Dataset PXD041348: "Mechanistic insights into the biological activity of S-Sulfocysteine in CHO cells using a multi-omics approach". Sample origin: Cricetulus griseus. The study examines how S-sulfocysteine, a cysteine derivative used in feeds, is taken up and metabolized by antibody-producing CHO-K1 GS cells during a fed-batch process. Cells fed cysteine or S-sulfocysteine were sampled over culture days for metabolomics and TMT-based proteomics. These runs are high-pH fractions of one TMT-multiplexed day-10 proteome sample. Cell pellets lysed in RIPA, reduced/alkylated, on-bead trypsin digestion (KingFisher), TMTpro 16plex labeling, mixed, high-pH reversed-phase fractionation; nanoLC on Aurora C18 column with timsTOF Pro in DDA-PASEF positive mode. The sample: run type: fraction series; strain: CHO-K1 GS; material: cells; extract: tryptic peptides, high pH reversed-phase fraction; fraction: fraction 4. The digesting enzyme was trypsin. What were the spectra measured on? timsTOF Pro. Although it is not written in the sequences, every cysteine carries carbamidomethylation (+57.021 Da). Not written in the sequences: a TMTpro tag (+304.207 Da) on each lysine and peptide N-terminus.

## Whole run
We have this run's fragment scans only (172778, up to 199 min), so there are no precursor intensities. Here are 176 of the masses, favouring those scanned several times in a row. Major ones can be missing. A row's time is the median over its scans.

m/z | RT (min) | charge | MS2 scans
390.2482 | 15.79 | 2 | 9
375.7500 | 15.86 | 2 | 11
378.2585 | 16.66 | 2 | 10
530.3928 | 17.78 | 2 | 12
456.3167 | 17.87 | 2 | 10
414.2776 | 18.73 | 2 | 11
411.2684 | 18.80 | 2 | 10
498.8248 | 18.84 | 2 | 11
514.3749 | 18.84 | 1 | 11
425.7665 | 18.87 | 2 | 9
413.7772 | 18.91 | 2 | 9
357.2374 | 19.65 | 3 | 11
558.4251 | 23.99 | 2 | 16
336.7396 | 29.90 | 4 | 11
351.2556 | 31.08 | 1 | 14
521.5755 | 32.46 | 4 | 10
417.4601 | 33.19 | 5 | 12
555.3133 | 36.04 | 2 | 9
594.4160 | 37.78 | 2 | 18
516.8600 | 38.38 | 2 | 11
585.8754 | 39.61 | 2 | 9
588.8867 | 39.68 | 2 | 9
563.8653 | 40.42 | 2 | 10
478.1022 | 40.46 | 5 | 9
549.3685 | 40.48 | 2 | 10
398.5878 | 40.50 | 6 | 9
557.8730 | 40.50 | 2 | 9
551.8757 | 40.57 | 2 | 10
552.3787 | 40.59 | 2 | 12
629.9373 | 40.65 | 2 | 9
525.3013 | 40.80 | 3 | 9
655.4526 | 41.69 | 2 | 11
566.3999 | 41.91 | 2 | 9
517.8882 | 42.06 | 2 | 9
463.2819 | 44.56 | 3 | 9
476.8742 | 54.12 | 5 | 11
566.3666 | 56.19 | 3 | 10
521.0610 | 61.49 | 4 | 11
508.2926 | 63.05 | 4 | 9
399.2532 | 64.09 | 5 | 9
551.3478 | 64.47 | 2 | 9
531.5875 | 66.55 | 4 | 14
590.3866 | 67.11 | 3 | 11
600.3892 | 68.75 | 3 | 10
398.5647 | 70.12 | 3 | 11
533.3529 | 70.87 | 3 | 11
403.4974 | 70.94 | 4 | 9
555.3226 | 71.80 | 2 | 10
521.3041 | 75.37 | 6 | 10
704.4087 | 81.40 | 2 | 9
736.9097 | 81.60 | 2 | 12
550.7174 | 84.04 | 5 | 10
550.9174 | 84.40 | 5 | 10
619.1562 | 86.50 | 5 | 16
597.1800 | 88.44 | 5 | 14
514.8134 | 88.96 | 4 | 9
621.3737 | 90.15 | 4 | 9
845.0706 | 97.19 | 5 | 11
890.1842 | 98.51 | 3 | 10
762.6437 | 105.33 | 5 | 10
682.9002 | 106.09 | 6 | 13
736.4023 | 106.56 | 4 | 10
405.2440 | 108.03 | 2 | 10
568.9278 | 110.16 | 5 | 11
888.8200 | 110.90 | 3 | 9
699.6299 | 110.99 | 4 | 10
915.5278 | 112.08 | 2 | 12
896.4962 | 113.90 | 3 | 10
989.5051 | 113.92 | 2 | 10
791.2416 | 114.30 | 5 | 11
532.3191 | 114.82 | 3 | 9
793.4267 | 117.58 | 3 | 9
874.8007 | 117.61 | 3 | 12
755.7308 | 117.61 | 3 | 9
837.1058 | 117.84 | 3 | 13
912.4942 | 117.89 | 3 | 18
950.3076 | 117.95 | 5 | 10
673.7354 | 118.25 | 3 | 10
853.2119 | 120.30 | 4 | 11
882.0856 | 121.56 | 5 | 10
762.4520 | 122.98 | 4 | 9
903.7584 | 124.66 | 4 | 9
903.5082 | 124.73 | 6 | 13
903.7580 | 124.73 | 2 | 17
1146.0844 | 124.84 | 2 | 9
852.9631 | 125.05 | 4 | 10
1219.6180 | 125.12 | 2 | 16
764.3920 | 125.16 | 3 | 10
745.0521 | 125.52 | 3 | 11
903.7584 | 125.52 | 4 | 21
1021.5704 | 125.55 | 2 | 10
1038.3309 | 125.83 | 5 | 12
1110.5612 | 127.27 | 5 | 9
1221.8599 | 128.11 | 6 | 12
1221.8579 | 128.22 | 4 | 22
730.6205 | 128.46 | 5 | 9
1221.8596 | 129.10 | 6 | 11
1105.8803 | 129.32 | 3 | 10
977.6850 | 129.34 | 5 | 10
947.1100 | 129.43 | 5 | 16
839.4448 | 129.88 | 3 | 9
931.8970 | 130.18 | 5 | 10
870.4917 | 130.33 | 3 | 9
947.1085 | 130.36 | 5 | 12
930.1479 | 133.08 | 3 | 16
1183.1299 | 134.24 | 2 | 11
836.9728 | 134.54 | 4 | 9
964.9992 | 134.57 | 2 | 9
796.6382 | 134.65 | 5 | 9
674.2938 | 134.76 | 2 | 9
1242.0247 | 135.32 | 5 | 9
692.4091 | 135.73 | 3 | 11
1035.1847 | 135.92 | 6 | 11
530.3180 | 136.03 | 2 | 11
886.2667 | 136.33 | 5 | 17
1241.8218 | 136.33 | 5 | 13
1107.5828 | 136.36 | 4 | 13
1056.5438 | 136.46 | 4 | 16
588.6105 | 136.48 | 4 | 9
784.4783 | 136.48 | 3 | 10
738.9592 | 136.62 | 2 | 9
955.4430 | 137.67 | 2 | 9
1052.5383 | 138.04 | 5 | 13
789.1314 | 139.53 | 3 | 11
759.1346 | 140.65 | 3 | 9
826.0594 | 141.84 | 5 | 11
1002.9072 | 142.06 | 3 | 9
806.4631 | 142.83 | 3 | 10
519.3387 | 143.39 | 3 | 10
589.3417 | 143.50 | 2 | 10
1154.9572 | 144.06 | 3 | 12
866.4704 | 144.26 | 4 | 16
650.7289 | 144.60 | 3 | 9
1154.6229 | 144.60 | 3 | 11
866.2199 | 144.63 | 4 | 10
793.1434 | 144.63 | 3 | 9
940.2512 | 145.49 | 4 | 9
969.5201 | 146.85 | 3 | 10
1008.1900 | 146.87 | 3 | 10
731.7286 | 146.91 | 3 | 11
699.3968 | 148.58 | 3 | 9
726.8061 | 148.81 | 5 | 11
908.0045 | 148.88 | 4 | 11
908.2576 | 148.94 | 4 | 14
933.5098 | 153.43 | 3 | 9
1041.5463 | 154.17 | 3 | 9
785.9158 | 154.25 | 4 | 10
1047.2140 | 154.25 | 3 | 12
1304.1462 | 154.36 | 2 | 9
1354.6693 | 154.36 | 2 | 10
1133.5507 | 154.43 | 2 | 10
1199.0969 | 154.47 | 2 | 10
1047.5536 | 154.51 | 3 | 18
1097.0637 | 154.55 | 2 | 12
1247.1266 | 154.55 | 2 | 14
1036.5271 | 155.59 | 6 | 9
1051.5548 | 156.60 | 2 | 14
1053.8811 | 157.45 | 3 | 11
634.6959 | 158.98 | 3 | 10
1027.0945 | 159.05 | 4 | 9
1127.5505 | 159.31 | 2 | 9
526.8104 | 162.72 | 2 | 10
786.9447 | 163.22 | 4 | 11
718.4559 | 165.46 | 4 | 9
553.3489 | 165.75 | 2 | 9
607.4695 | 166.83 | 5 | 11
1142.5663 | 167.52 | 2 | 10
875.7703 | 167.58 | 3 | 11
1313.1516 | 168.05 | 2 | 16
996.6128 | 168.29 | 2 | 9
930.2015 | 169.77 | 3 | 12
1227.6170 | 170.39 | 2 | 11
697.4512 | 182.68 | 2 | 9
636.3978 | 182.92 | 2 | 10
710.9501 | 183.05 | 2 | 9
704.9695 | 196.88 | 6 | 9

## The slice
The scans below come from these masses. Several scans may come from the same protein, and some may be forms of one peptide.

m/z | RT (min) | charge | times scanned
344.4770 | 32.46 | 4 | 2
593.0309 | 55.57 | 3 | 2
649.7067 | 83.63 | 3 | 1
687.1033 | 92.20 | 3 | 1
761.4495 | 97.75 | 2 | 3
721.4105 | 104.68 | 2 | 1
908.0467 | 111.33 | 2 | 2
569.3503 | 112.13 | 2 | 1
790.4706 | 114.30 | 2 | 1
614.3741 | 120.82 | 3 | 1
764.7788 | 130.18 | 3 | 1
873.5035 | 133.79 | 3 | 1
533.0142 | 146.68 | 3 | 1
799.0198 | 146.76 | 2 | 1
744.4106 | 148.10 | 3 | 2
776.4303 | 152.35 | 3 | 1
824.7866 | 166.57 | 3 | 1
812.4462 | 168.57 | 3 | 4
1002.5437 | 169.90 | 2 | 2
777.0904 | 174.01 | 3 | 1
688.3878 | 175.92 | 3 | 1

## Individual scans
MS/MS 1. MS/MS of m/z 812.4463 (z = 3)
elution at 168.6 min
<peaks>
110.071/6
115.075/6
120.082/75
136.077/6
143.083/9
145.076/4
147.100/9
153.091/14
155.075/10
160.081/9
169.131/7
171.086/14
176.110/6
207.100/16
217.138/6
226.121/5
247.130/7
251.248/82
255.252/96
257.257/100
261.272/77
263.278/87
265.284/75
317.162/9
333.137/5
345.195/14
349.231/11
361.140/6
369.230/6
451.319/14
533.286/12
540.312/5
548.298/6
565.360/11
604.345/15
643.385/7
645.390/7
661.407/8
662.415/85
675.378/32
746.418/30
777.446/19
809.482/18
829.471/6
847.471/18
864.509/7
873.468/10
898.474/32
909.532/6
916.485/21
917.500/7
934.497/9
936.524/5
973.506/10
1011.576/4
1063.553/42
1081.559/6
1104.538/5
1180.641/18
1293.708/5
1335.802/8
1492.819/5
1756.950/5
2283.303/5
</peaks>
Peptide: PAMAATSFVLMTTFPNK [very strong, 99%]
Explained peaks: Imm-F = 120.08 | y1 = 451.32 | y2 = 565.36 | b3 = 604.35 | y3-NH3 = 645.39 | y3 = 662.42 | b4 = 675.38 | b5 = 746.42 | y4 = 809.48 | b6 = 847.47 | y14^2+ = 916.49 | b7 = 934.50 | y15-NH3^2+ = 973.51 | y6 = 1011.58 | b8-H2O = 1063.55 | b8 = 1081.56 | b9 = 1180.64 | b10 = 1293.71

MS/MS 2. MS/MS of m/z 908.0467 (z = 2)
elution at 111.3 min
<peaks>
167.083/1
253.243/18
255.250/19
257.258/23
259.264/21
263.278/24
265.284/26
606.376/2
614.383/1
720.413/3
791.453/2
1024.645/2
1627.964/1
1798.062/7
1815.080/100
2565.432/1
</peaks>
Peptide: TTVNAPSLLYK [strong, 90%]
Explained peaks: b3 = 606.38 | y2 = 614.38 | b4 = 720.41 | b5 = 791.45 | y6 = 1024.65 | precursor = 1815.08

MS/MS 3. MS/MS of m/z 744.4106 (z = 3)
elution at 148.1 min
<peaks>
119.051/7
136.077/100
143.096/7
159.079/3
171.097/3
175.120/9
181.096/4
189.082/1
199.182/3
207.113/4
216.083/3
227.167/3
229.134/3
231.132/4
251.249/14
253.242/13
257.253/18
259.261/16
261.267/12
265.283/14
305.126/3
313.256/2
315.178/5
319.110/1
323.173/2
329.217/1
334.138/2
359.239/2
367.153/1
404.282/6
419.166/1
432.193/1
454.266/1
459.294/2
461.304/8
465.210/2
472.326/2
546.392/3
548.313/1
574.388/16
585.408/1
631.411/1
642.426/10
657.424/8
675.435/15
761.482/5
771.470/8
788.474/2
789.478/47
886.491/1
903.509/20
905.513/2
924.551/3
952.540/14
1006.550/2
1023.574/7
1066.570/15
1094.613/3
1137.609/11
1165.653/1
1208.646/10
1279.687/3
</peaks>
Peptide: VGLTNYAAAYCTGLLLAR [very strong, 99%]
Explained peaks: Imm-Y = 136.08 | y1 = 175.12 | y3 = 359.24 | b1 = 404.28 | internal CTGL = 432.19 | b2 = 461.30 | y4 = 472.33 | a3 = 546.39 | b3 = 574.39 | y5 = 585.41 | y6 = 642.43 | b4-H2O = 657.42 | b4 = 675.44 | a5 = 761.48 | b5-H2O = 771.47 | b5 = 789.48 | y8 = 903.51 | a6 = 924.55 | b6 = 952.54 | b7-NH3 = 1006.55 | b7 = 1023.57 | y9 = 1066.57 | b8 = 1094.61 | y10 = 1137.61 | b9 = 1165.65 | y11 = 1208.65 | y12 = 1279.69

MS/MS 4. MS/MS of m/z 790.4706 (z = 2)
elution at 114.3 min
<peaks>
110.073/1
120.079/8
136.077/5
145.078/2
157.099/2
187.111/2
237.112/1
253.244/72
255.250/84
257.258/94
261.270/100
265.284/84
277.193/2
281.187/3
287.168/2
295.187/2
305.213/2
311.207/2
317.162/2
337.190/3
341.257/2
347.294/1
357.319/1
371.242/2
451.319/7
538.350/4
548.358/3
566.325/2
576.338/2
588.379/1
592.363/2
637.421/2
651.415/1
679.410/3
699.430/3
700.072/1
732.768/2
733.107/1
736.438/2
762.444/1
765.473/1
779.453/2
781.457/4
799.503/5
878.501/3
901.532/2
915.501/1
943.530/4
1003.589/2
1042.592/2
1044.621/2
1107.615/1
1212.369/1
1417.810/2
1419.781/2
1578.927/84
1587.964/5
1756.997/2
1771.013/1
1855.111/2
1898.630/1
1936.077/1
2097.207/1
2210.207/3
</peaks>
Peptide: FNLTYVSK [strong, 90%]
Explained peaks: Imm-F = 120.08 | Imm-Y = 136.08 | whole tag = 305.21 | y1 = 451.32 | y2 = 538.35 | b2 = 566.33 | y3 = 637.42 | a3 = 651.42 | b3 = 679.41 | b4-H2O = 762.44 | precursor-H2O^2+ = 781.46 | y5 = 901.53 | b5 = 943.53 | b6 = 1042.59

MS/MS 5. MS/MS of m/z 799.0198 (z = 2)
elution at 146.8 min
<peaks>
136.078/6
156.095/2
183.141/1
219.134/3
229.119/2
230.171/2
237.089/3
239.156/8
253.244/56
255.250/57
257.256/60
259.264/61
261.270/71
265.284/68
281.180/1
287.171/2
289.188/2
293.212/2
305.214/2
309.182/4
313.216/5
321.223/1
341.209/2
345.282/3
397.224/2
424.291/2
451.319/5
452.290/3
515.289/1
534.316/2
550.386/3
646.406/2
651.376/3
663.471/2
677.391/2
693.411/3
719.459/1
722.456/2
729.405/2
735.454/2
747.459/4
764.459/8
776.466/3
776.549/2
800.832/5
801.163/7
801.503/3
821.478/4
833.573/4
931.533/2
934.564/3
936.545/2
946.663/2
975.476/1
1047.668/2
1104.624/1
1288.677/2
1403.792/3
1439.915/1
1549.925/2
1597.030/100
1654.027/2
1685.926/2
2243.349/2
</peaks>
Peptide: FQALGLIVK [strong, 90%]
Explained peaks: whole tag = 305.21 | a1 = 424.29 | y1 = 451.32 | y2 = 550.39 | b3 = 651.38 | y3 = 663.47 | b4 = 764.46 | y4 = 776.55 | b5 = 821.48 | y5 = 833.57 | b6 = 934.56 | y6 = 946.66 | precursor = 1597.03

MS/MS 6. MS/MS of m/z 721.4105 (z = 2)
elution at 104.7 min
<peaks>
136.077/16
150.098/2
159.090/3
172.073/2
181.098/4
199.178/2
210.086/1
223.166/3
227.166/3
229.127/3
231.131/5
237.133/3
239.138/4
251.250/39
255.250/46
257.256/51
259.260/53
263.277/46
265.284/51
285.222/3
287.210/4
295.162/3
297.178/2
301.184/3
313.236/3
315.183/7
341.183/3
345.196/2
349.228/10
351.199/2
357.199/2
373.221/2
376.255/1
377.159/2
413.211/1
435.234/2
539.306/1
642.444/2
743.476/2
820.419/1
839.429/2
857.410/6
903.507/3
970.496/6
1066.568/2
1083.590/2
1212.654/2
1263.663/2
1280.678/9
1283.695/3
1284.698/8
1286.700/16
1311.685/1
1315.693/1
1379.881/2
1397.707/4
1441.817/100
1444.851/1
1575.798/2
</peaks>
Against scan 3, this peptide measures about 789.40 Da lighter. The peaks in common include scan 3's y8 and y9. Shifted by that mass: that scan's b9 to 376.26 (b1 here).
Peptide: AYCTGLLLAR [strong, 85%]
Explained peaks: Imm-Y = 136.08 | y2-NH3 = 229.13 | b1 = 376.26 | b2 = 539.31 | y7 = 743.48 | b5 = 857.41 | y8 = 903.51 | b6 = 970.50 | y9 = 1066.57 | b7 = 1083.59 | precursor = 1441.82

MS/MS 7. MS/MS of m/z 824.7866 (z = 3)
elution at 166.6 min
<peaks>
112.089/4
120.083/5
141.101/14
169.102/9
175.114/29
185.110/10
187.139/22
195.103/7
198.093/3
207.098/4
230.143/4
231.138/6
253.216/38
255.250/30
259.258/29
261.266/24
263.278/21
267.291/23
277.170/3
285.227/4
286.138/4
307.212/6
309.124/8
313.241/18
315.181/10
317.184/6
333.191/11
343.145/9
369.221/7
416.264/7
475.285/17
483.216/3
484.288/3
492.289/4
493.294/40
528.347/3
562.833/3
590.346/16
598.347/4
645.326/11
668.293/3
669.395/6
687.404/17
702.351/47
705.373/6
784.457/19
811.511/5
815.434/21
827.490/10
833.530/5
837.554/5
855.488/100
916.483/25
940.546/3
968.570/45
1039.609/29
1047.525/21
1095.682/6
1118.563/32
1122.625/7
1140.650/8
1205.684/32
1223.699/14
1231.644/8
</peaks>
Peptide: TSPPPAIATTIAMTLGNDLQR [very strong, 99%]
Explained peaks: y3 = 416.26 | b2-H2O = 475.29 | b2 = 493.29 | b3 = 590.35 | y5 = 645.33 | b4-H2O = 669.40 | b4 = 687.40 | y6 = 702.35 | b5 = 784.46 | y7 = 815.43 | a6 = 827.49 | b6 = 855.49 | y8 = 916.48 | b7 = 968.57 | b8 = 1039.61 | y9 = 1047.53 | y10 = 1118.56 | b9 = 1140.65 | b10-H2O = 1223.70 | y11 = 1231.64

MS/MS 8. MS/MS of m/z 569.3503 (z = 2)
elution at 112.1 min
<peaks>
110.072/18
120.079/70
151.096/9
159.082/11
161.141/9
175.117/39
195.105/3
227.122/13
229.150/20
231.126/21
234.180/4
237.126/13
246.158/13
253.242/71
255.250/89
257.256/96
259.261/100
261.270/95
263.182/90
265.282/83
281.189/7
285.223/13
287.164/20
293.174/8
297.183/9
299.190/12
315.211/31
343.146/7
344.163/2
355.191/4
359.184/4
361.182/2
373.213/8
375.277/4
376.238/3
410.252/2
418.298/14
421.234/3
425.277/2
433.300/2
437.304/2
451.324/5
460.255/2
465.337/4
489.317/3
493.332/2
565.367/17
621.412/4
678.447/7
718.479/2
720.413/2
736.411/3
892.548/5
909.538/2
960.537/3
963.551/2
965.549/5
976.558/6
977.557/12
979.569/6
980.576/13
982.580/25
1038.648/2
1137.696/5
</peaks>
Peptide: LFIVDAR [moderate, 70%]
Explained peaks: Imm-F = 120.08 | y1 = 175.12 | y2 = 246.16 | y3-NH3 = 344.16 | y3 = 361.18 | b1 = 418.30 | y4 = 460.26 | b2 = 565.37 | b3 = 678.45 | y6 = 720.41 | b5 = 892.55 | precursor = 1137.70

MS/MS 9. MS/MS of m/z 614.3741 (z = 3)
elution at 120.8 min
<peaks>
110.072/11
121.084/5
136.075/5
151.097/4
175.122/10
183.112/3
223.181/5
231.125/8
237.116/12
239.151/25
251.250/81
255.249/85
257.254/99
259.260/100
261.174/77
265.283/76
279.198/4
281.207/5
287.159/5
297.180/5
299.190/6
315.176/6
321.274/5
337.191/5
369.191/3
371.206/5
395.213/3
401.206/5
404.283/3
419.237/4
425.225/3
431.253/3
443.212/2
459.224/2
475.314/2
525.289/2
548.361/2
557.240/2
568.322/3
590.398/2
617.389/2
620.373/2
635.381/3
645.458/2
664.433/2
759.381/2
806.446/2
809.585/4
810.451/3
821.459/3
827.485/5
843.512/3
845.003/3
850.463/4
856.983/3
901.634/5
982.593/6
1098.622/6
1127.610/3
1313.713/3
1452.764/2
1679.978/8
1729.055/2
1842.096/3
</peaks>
Peptide: no confident match

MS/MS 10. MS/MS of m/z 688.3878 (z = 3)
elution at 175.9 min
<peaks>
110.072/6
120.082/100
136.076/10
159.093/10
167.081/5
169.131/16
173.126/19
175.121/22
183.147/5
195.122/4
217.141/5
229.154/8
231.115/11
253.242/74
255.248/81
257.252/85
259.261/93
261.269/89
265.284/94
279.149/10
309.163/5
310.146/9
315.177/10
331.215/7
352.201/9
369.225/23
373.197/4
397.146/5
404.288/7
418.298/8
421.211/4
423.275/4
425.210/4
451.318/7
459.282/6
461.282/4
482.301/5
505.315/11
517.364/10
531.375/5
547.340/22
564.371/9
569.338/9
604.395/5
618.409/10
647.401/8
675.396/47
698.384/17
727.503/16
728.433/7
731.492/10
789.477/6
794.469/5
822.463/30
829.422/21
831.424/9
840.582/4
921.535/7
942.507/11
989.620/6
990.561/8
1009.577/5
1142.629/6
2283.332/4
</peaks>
Peptide: LEQFVSILMESIPPR [very strong, 99%]
Explained peaks: Imm-F = 120.08 | y1 = 175.12 | y3-NH3 = 352.20 | y3 = 369.23 | b1 = 418.30 | y4 = 482.30 | b2 = 547.34 | y5 = 569.34 | a3 = 647.40 | b3 = 675.40 | y6 = 698.38 | a4 = 794.47 | b4 = 822.46 | y7 = 829.42 | b5 = 921.54 | y8 = 942.51 | b6-H2O = 990.56 | y10 = 1142.63

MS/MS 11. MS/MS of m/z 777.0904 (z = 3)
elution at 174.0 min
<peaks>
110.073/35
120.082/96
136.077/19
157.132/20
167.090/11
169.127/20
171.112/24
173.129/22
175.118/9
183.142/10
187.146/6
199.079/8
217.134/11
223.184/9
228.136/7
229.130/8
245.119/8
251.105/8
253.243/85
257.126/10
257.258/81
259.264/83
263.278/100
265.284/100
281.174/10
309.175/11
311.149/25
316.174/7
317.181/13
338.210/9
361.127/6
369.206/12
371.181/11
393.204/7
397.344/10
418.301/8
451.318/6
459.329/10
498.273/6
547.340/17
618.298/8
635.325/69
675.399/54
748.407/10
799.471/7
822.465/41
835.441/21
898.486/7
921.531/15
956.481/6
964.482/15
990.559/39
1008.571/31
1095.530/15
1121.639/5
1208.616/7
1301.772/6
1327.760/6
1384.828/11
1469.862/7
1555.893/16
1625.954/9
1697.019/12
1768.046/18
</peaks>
Compared with scan 10, this peptide measures about 266.11 Da heavier. Recurring here: that scan's b1, b2, b3, b4 and b5. Shifted by that mass: that scan's y3 to 635.33 (y5 here), y4 to 748.41 (y6 here), y5 to 835.44 (y7 here), y6 to 964.48 (y8 here), y7 to 1095.53 (y9 here).
Peptide: LEQFVSILMESIPPREH [very strong, 99%]
Explained peaks: Imm-H = 110.07 | Imm-F = 120.08 | b1 = 418.30 | b2 = 547.34 | y5-NH3 = 618.30 | y5 = 635.33 | b3 = 675.40 | y6 = 748.41 | b4 = 822.47 | y7 = 835.44 | b5 = 921.53 | y16^2+ = 956.48 | y8 = 964.48 | b6-H2O = 990.56 | b6 = 1008.57 | y9 = 1095.53 | b7 = 1121.64 | y10 = 1208.62

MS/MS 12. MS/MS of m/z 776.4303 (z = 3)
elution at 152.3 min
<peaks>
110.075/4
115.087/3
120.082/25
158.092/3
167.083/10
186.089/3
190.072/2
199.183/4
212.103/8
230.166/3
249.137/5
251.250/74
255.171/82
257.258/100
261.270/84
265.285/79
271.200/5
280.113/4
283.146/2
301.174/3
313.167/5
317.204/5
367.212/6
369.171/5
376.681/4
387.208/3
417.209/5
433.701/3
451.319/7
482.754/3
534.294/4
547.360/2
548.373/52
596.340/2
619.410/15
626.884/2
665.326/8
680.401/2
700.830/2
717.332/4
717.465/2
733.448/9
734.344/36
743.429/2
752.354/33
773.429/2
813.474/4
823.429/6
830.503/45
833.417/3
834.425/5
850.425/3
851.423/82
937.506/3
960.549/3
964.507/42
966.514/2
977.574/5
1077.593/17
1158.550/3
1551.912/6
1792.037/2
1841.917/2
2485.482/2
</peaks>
Peptide: DNMSVILICFPNAPK [very strong, 99%]
Explained peaks: Imm-F = 120.08 | internal NA-CO = 158.09 | internal NA = 186.09 | internal PN = 212.10 | internal LIC = 387.21 | y1 = 451.32 | y2 = 548.37 | y3 = 619.41 | b3 = 665.33 | y4 = 733.45 | b4-H2O = 734.34 | b4 = 752.35 | y5-NH3 = 813.47 | a5 = 823.43 | y5 = 830.50 | b5-H2O = 833.42 | b5 = 851.42 | y6-NH3 = 960.55 | b6 = 964.51 | y6 = 977.57 | b7 = 1077.59

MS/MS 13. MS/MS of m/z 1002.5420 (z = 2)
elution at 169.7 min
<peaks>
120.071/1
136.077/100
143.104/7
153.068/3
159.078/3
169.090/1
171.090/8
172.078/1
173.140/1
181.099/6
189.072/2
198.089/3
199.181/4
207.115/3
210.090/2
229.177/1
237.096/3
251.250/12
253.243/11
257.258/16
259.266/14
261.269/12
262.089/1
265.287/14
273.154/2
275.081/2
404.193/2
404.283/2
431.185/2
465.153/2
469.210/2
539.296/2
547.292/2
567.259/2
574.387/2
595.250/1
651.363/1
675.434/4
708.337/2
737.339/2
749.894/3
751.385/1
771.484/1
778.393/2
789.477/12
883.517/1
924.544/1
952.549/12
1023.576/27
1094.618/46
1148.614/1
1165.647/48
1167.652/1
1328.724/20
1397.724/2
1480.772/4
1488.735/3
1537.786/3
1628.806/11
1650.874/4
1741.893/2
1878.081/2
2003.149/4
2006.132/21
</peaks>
Relative to scan 3, the neutral mass is about 227.14 Da lighter. Shared peaks include scan 3's b1, b3, b4, b5, b6, b7, b8 and b9.
Peptide: VGLTNYAAAYCTGLLL [very strong, 99%]
Explained peaks: Imm-Y = 136.08 | b1 = 404.28 | b3 = 574.39 | b4 = 675.43 | b5 = 789.48 | a6 = 924.54 | b6 = 952.55 | b7 = 1023.58 | b8 = 1094.62 | b9-NH3 = 1148.61 | b9 = 1165.65 | b10 = 1328.72 | b11 = 1488.74 | b13-H2O = 1628.81 | b14-H2O = 1741.89

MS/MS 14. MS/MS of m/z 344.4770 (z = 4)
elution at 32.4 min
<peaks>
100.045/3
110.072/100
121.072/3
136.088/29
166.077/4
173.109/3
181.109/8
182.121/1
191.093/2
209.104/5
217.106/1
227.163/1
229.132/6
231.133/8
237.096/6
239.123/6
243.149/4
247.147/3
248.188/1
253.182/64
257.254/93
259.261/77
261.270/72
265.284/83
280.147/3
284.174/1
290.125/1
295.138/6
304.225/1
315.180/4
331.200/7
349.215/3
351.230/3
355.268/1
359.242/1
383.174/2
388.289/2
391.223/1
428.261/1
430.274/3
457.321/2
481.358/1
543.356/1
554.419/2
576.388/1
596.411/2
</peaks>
Peptide: KAHAAIR [strong, 95%]
Explained peaks: Imm-H = 110.07 | y5^2+ = 284.17 | y3 = 359.24 | y4 = 430.27

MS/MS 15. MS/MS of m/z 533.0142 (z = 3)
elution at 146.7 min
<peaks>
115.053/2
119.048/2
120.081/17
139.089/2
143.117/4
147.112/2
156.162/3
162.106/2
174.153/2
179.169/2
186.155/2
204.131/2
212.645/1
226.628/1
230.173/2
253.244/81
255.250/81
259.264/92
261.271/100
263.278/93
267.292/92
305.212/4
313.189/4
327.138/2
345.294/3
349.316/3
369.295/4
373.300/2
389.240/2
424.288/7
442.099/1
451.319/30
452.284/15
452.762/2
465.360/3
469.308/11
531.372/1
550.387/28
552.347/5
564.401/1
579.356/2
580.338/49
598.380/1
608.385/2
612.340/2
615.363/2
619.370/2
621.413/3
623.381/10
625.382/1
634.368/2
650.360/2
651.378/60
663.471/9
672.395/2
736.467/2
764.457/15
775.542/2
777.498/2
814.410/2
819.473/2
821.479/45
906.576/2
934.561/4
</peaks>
The same neutral mass as scan 5, in a different charge state and at about the same time. The peaks in common include scan 5's b3, b4, b5, b6, y1, y2 and y3.
Peptide: FQALGLIVK [very strong, 99%]
Explained peaks: Imm-F = 120.08 | whole tag = 305.21 | internal QAL = 313.19 | a1 = 424.29 | y1 = 451.32 | b1 = 452.28 | y2 = 550.39 | a2 = 552.35 | b2 = 580.34 | a3 = 623.38 | b3 = 651.38 | y3 = 663.47 | a4 = 736.47 | b4 = 764.46 | b5 = 821.48 | a6 = 906.58 | b6 = 934.56

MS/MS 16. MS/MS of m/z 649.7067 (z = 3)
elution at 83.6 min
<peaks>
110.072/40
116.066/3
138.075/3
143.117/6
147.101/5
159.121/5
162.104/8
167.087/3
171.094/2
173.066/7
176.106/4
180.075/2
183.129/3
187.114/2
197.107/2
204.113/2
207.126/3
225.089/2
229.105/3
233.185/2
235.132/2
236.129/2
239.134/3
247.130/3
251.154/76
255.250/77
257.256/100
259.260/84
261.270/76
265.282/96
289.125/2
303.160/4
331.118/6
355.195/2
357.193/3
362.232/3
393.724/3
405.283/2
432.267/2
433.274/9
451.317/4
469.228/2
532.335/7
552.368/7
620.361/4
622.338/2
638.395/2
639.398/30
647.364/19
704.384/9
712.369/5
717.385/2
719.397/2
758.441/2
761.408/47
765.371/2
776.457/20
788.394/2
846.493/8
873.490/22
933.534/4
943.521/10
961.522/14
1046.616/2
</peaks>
Peptide: GAVDGGLSIPHSTK [very strong, 99%]
Explained peaks: Imm-H = 110.07 | b1 = 362.23 | a2 = 405.28 | b2 = 433.27 | y1 = 451.32 | b3 = 532.34 | y2 = 552.37 | y3 = 639.40 | b4 = 647.36 | b5 = 704.38 | y4-H2O = 758.44 | b6 = 761.41 | y4 = 776.46 | y5 = 873.49 | b8-H2O = 943.52 | b8 = 961.52

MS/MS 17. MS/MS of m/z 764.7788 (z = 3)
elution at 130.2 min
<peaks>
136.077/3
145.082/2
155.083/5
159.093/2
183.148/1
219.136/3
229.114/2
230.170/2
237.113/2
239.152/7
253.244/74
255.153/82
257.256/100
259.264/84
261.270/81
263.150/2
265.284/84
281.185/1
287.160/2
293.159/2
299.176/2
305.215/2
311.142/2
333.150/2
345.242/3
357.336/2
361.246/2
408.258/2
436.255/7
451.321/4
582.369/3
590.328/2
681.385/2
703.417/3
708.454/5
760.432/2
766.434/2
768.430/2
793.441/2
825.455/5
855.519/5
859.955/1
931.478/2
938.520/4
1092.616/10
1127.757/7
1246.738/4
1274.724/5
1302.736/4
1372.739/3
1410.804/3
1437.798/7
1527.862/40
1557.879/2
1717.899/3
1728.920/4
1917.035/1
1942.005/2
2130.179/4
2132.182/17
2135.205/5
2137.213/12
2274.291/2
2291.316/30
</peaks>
Peptide: KFENFYFGSLK [strong, 90%]
Explained peaks: Imm-Y = 136.08 | whole tag = 305.22 | y1 = 451.32 | y4 = 708.45 | y5 = 855.52 | a5 = 1246.74 | b5 = 1274.72 | b6 = 1437.80 | b9 = 1728.92

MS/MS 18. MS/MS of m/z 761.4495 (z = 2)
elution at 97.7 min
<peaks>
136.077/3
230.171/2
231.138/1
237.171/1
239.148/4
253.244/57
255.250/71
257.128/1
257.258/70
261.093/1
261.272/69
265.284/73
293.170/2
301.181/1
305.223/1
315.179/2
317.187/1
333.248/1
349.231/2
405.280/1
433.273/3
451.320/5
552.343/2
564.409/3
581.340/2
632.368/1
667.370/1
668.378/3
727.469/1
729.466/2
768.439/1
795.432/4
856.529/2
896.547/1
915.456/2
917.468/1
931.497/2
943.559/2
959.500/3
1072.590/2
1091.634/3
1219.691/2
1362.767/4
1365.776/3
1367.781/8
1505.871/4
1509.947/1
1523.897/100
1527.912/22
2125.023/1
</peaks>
Peptide: QFSQYIK [strong, 90%]
Explained peaks: Imm-Y = 136.08 | a1 = 405.28 | b1 = 433.27 | y1 = 451.32 | a2 = 552.34 | y2 = 564.41 | b3 = 667.37 | y3 = 727.47 | b4 = 795.43 | y6-NH3 = 1072.59

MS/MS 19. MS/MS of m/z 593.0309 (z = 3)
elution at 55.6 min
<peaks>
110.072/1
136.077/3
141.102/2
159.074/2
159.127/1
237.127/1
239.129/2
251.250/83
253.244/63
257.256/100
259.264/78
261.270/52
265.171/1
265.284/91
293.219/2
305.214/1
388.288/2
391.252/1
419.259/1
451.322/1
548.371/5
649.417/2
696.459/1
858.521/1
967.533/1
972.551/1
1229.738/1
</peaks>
Peptide: NKYNTPK [strong, 90%]
Explained peaks: Imm-Y = 136.08 | whole tag = 305.21 | b1 = 419.26 | y1 = 451.32 | y2 = 548.37 | y3 = 649.42

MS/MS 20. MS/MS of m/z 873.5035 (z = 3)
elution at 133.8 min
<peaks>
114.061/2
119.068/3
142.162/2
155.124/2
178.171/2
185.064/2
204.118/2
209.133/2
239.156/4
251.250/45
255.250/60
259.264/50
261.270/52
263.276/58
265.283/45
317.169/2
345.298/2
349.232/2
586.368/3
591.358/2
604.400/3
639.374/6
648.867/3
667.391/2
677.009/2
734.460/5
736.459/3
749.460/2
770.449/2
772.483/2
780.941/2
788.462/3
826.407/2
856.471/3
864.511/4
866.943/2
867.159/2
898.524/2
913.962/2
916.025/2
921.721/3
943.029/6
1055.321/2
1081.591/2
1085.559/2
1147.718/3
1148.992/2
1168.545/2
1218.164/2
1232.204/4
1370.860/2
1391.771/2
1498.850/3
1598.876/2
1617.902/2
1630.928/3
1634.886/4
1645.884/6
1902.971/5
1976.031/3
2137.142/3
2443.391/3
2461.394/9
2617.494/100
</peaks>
Peptide: QLQNSLMEFGKPWK [strong, 90%]
Explained peaks: y3 = 734.46 | b4-H2O = 770.45 | b4 = 788.46 | y10^2+ = 916.03 | b11^2+ = 943.03 | y6 = 1370.86 | y8 = 1630.93

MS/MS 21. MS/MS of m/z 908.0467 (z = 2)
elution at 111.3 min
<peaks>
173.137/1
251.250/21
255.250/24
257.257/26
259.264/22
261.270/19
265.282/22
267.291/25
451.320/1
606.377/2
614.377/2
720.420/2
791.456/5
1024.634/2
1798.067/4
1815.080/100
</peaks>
The same precursor as scan 2 and at about the same time. Recurring here: scan 2's b3, b4, b5, y2 and y6.
Peptide: TTVNAPSLLYK [strong, 90%]
Explained peaks: y1 = 451.32 | b3 = 606.38 | y2 = 614.38 | b4 = 720.42 | b5 = 791.46 | y6 = 1024.63 | precursor = 1815.08

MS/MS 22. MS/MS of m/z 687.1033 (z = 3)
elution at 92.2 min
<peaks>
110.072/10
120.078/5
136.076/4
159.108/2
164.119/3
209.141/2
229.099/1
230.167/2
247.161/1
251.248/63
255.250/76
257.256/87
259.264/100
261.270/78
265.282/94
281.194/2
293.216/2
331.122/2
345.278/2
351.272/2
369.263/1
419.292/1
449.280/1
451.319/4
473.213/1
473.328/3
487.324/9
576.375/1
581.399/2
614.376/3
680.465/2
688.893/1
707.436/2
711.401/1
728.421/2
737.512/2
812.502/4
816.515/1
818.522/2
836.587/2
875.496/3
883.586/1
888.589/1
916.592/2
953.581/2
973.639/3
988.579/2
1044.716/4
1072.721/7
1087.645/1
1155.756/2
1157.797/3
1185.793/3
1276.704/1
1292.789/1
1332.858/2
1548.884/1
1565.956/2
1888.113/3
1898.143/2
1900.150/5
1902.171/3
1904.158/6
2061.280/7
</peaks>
Peptide: KVHVILYFK [strong, 90%]
Explained peaks: Imm-H = 110.07 | Imm-F = 120.08 | Imm-Y = 136.08 | b1^2+ = 369.26 | y1 = 451.32 | b3^2+ = 487.32 | b1 = 737.51 | b2 = 836.59 | b3 = 973.64 | a4 = 1044.72 | b4 = 1072.72 | a5 = 1157.80 | b5 = 1185.79

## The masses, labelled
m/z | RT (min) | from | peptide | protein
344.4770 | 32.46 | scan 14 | KAHAAIR | Rpl5
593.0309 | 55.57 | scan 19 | NKYNTPK | Rpl5
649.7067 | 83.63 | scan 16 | GAVDGGLSIPHSTK | Rpl5
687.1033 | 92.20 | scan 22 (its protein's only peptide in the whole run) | KVHVILYFK | Calreticulin (A0A061IR44) (rests on one peptide)
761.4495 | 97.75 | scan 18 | QFSQYIK | Rpl5
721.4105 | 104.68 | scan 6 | AYCTGLLLAR | Rpl5
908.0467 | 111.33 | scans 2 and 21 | TTVNAPSLLYK | Ascc1
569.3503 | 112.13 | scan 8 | LFIVDAR (uncertain) | Nsfl1c, if the peptide is right
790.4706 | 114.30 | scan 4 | FNLTYVSK | Tars3
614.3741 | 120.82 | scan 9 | unknown | -
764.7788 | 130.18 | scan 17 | KFENFYFGSLK | Ascc1
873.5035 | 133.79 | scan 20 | QLQNSLMEFGKPWK | Tars3
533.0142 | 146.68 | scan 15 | FQALGLIVK | Ascc1
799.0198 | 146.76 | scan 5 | FQALGLIVK | Ascc1
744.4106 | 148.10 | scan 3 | VGLTNYAAAYCTGLLLAR | Rpl5
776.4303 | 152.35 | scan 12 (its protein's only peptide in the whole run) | DNMSVILICFPNAPK | Ppm1a (rests on one peptide)
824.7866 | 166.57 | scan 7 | TSPPPAIATTIAMTLGNDLQR | Ints7
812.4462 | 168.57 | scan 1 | PAMAATSFVLMTTFPNK | Nsfl1c
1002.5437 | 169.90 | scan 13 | VGLTNYAAAYCTGLLL | Rpl5
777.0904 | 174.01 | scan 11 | LEQFVSILMESIPPREH | Pnp
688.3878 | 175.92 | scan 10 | LEQFVSILMESIPPR | Pnp

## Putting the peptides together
- Scans 2, 5, 15, 17 and 21: 3 peptides of Activating signal cointegrator 1 complex subunit 1 (Ascc1, A0A9J7F137). These scans cover residues 59-69, 259-267 and 318-328 of its 355 residues.
- Scans 3, 6, 13, 14, 16, 18 and 19: 7 peptides of Large ribosomal subunit protein uL18 (Rpl5, A0A3L7HAC5). These scans cover residues 42-48, 90-107, 165-178, 222-228 and 242-248 of its 297 residues.
- Scans 4 and 20: 2 peptides of threonine--tRNA ligase (Tars3, A0A8C2MPQ3). These scans cover residues 586-599 and 639-646 of its 791 residues.
- Scans 10 and 11: 2 peptides of Purine nucleoside phosphorylase (Pnp, A0A061ILE8). These scans cover residues 328-344 of its 344 residues.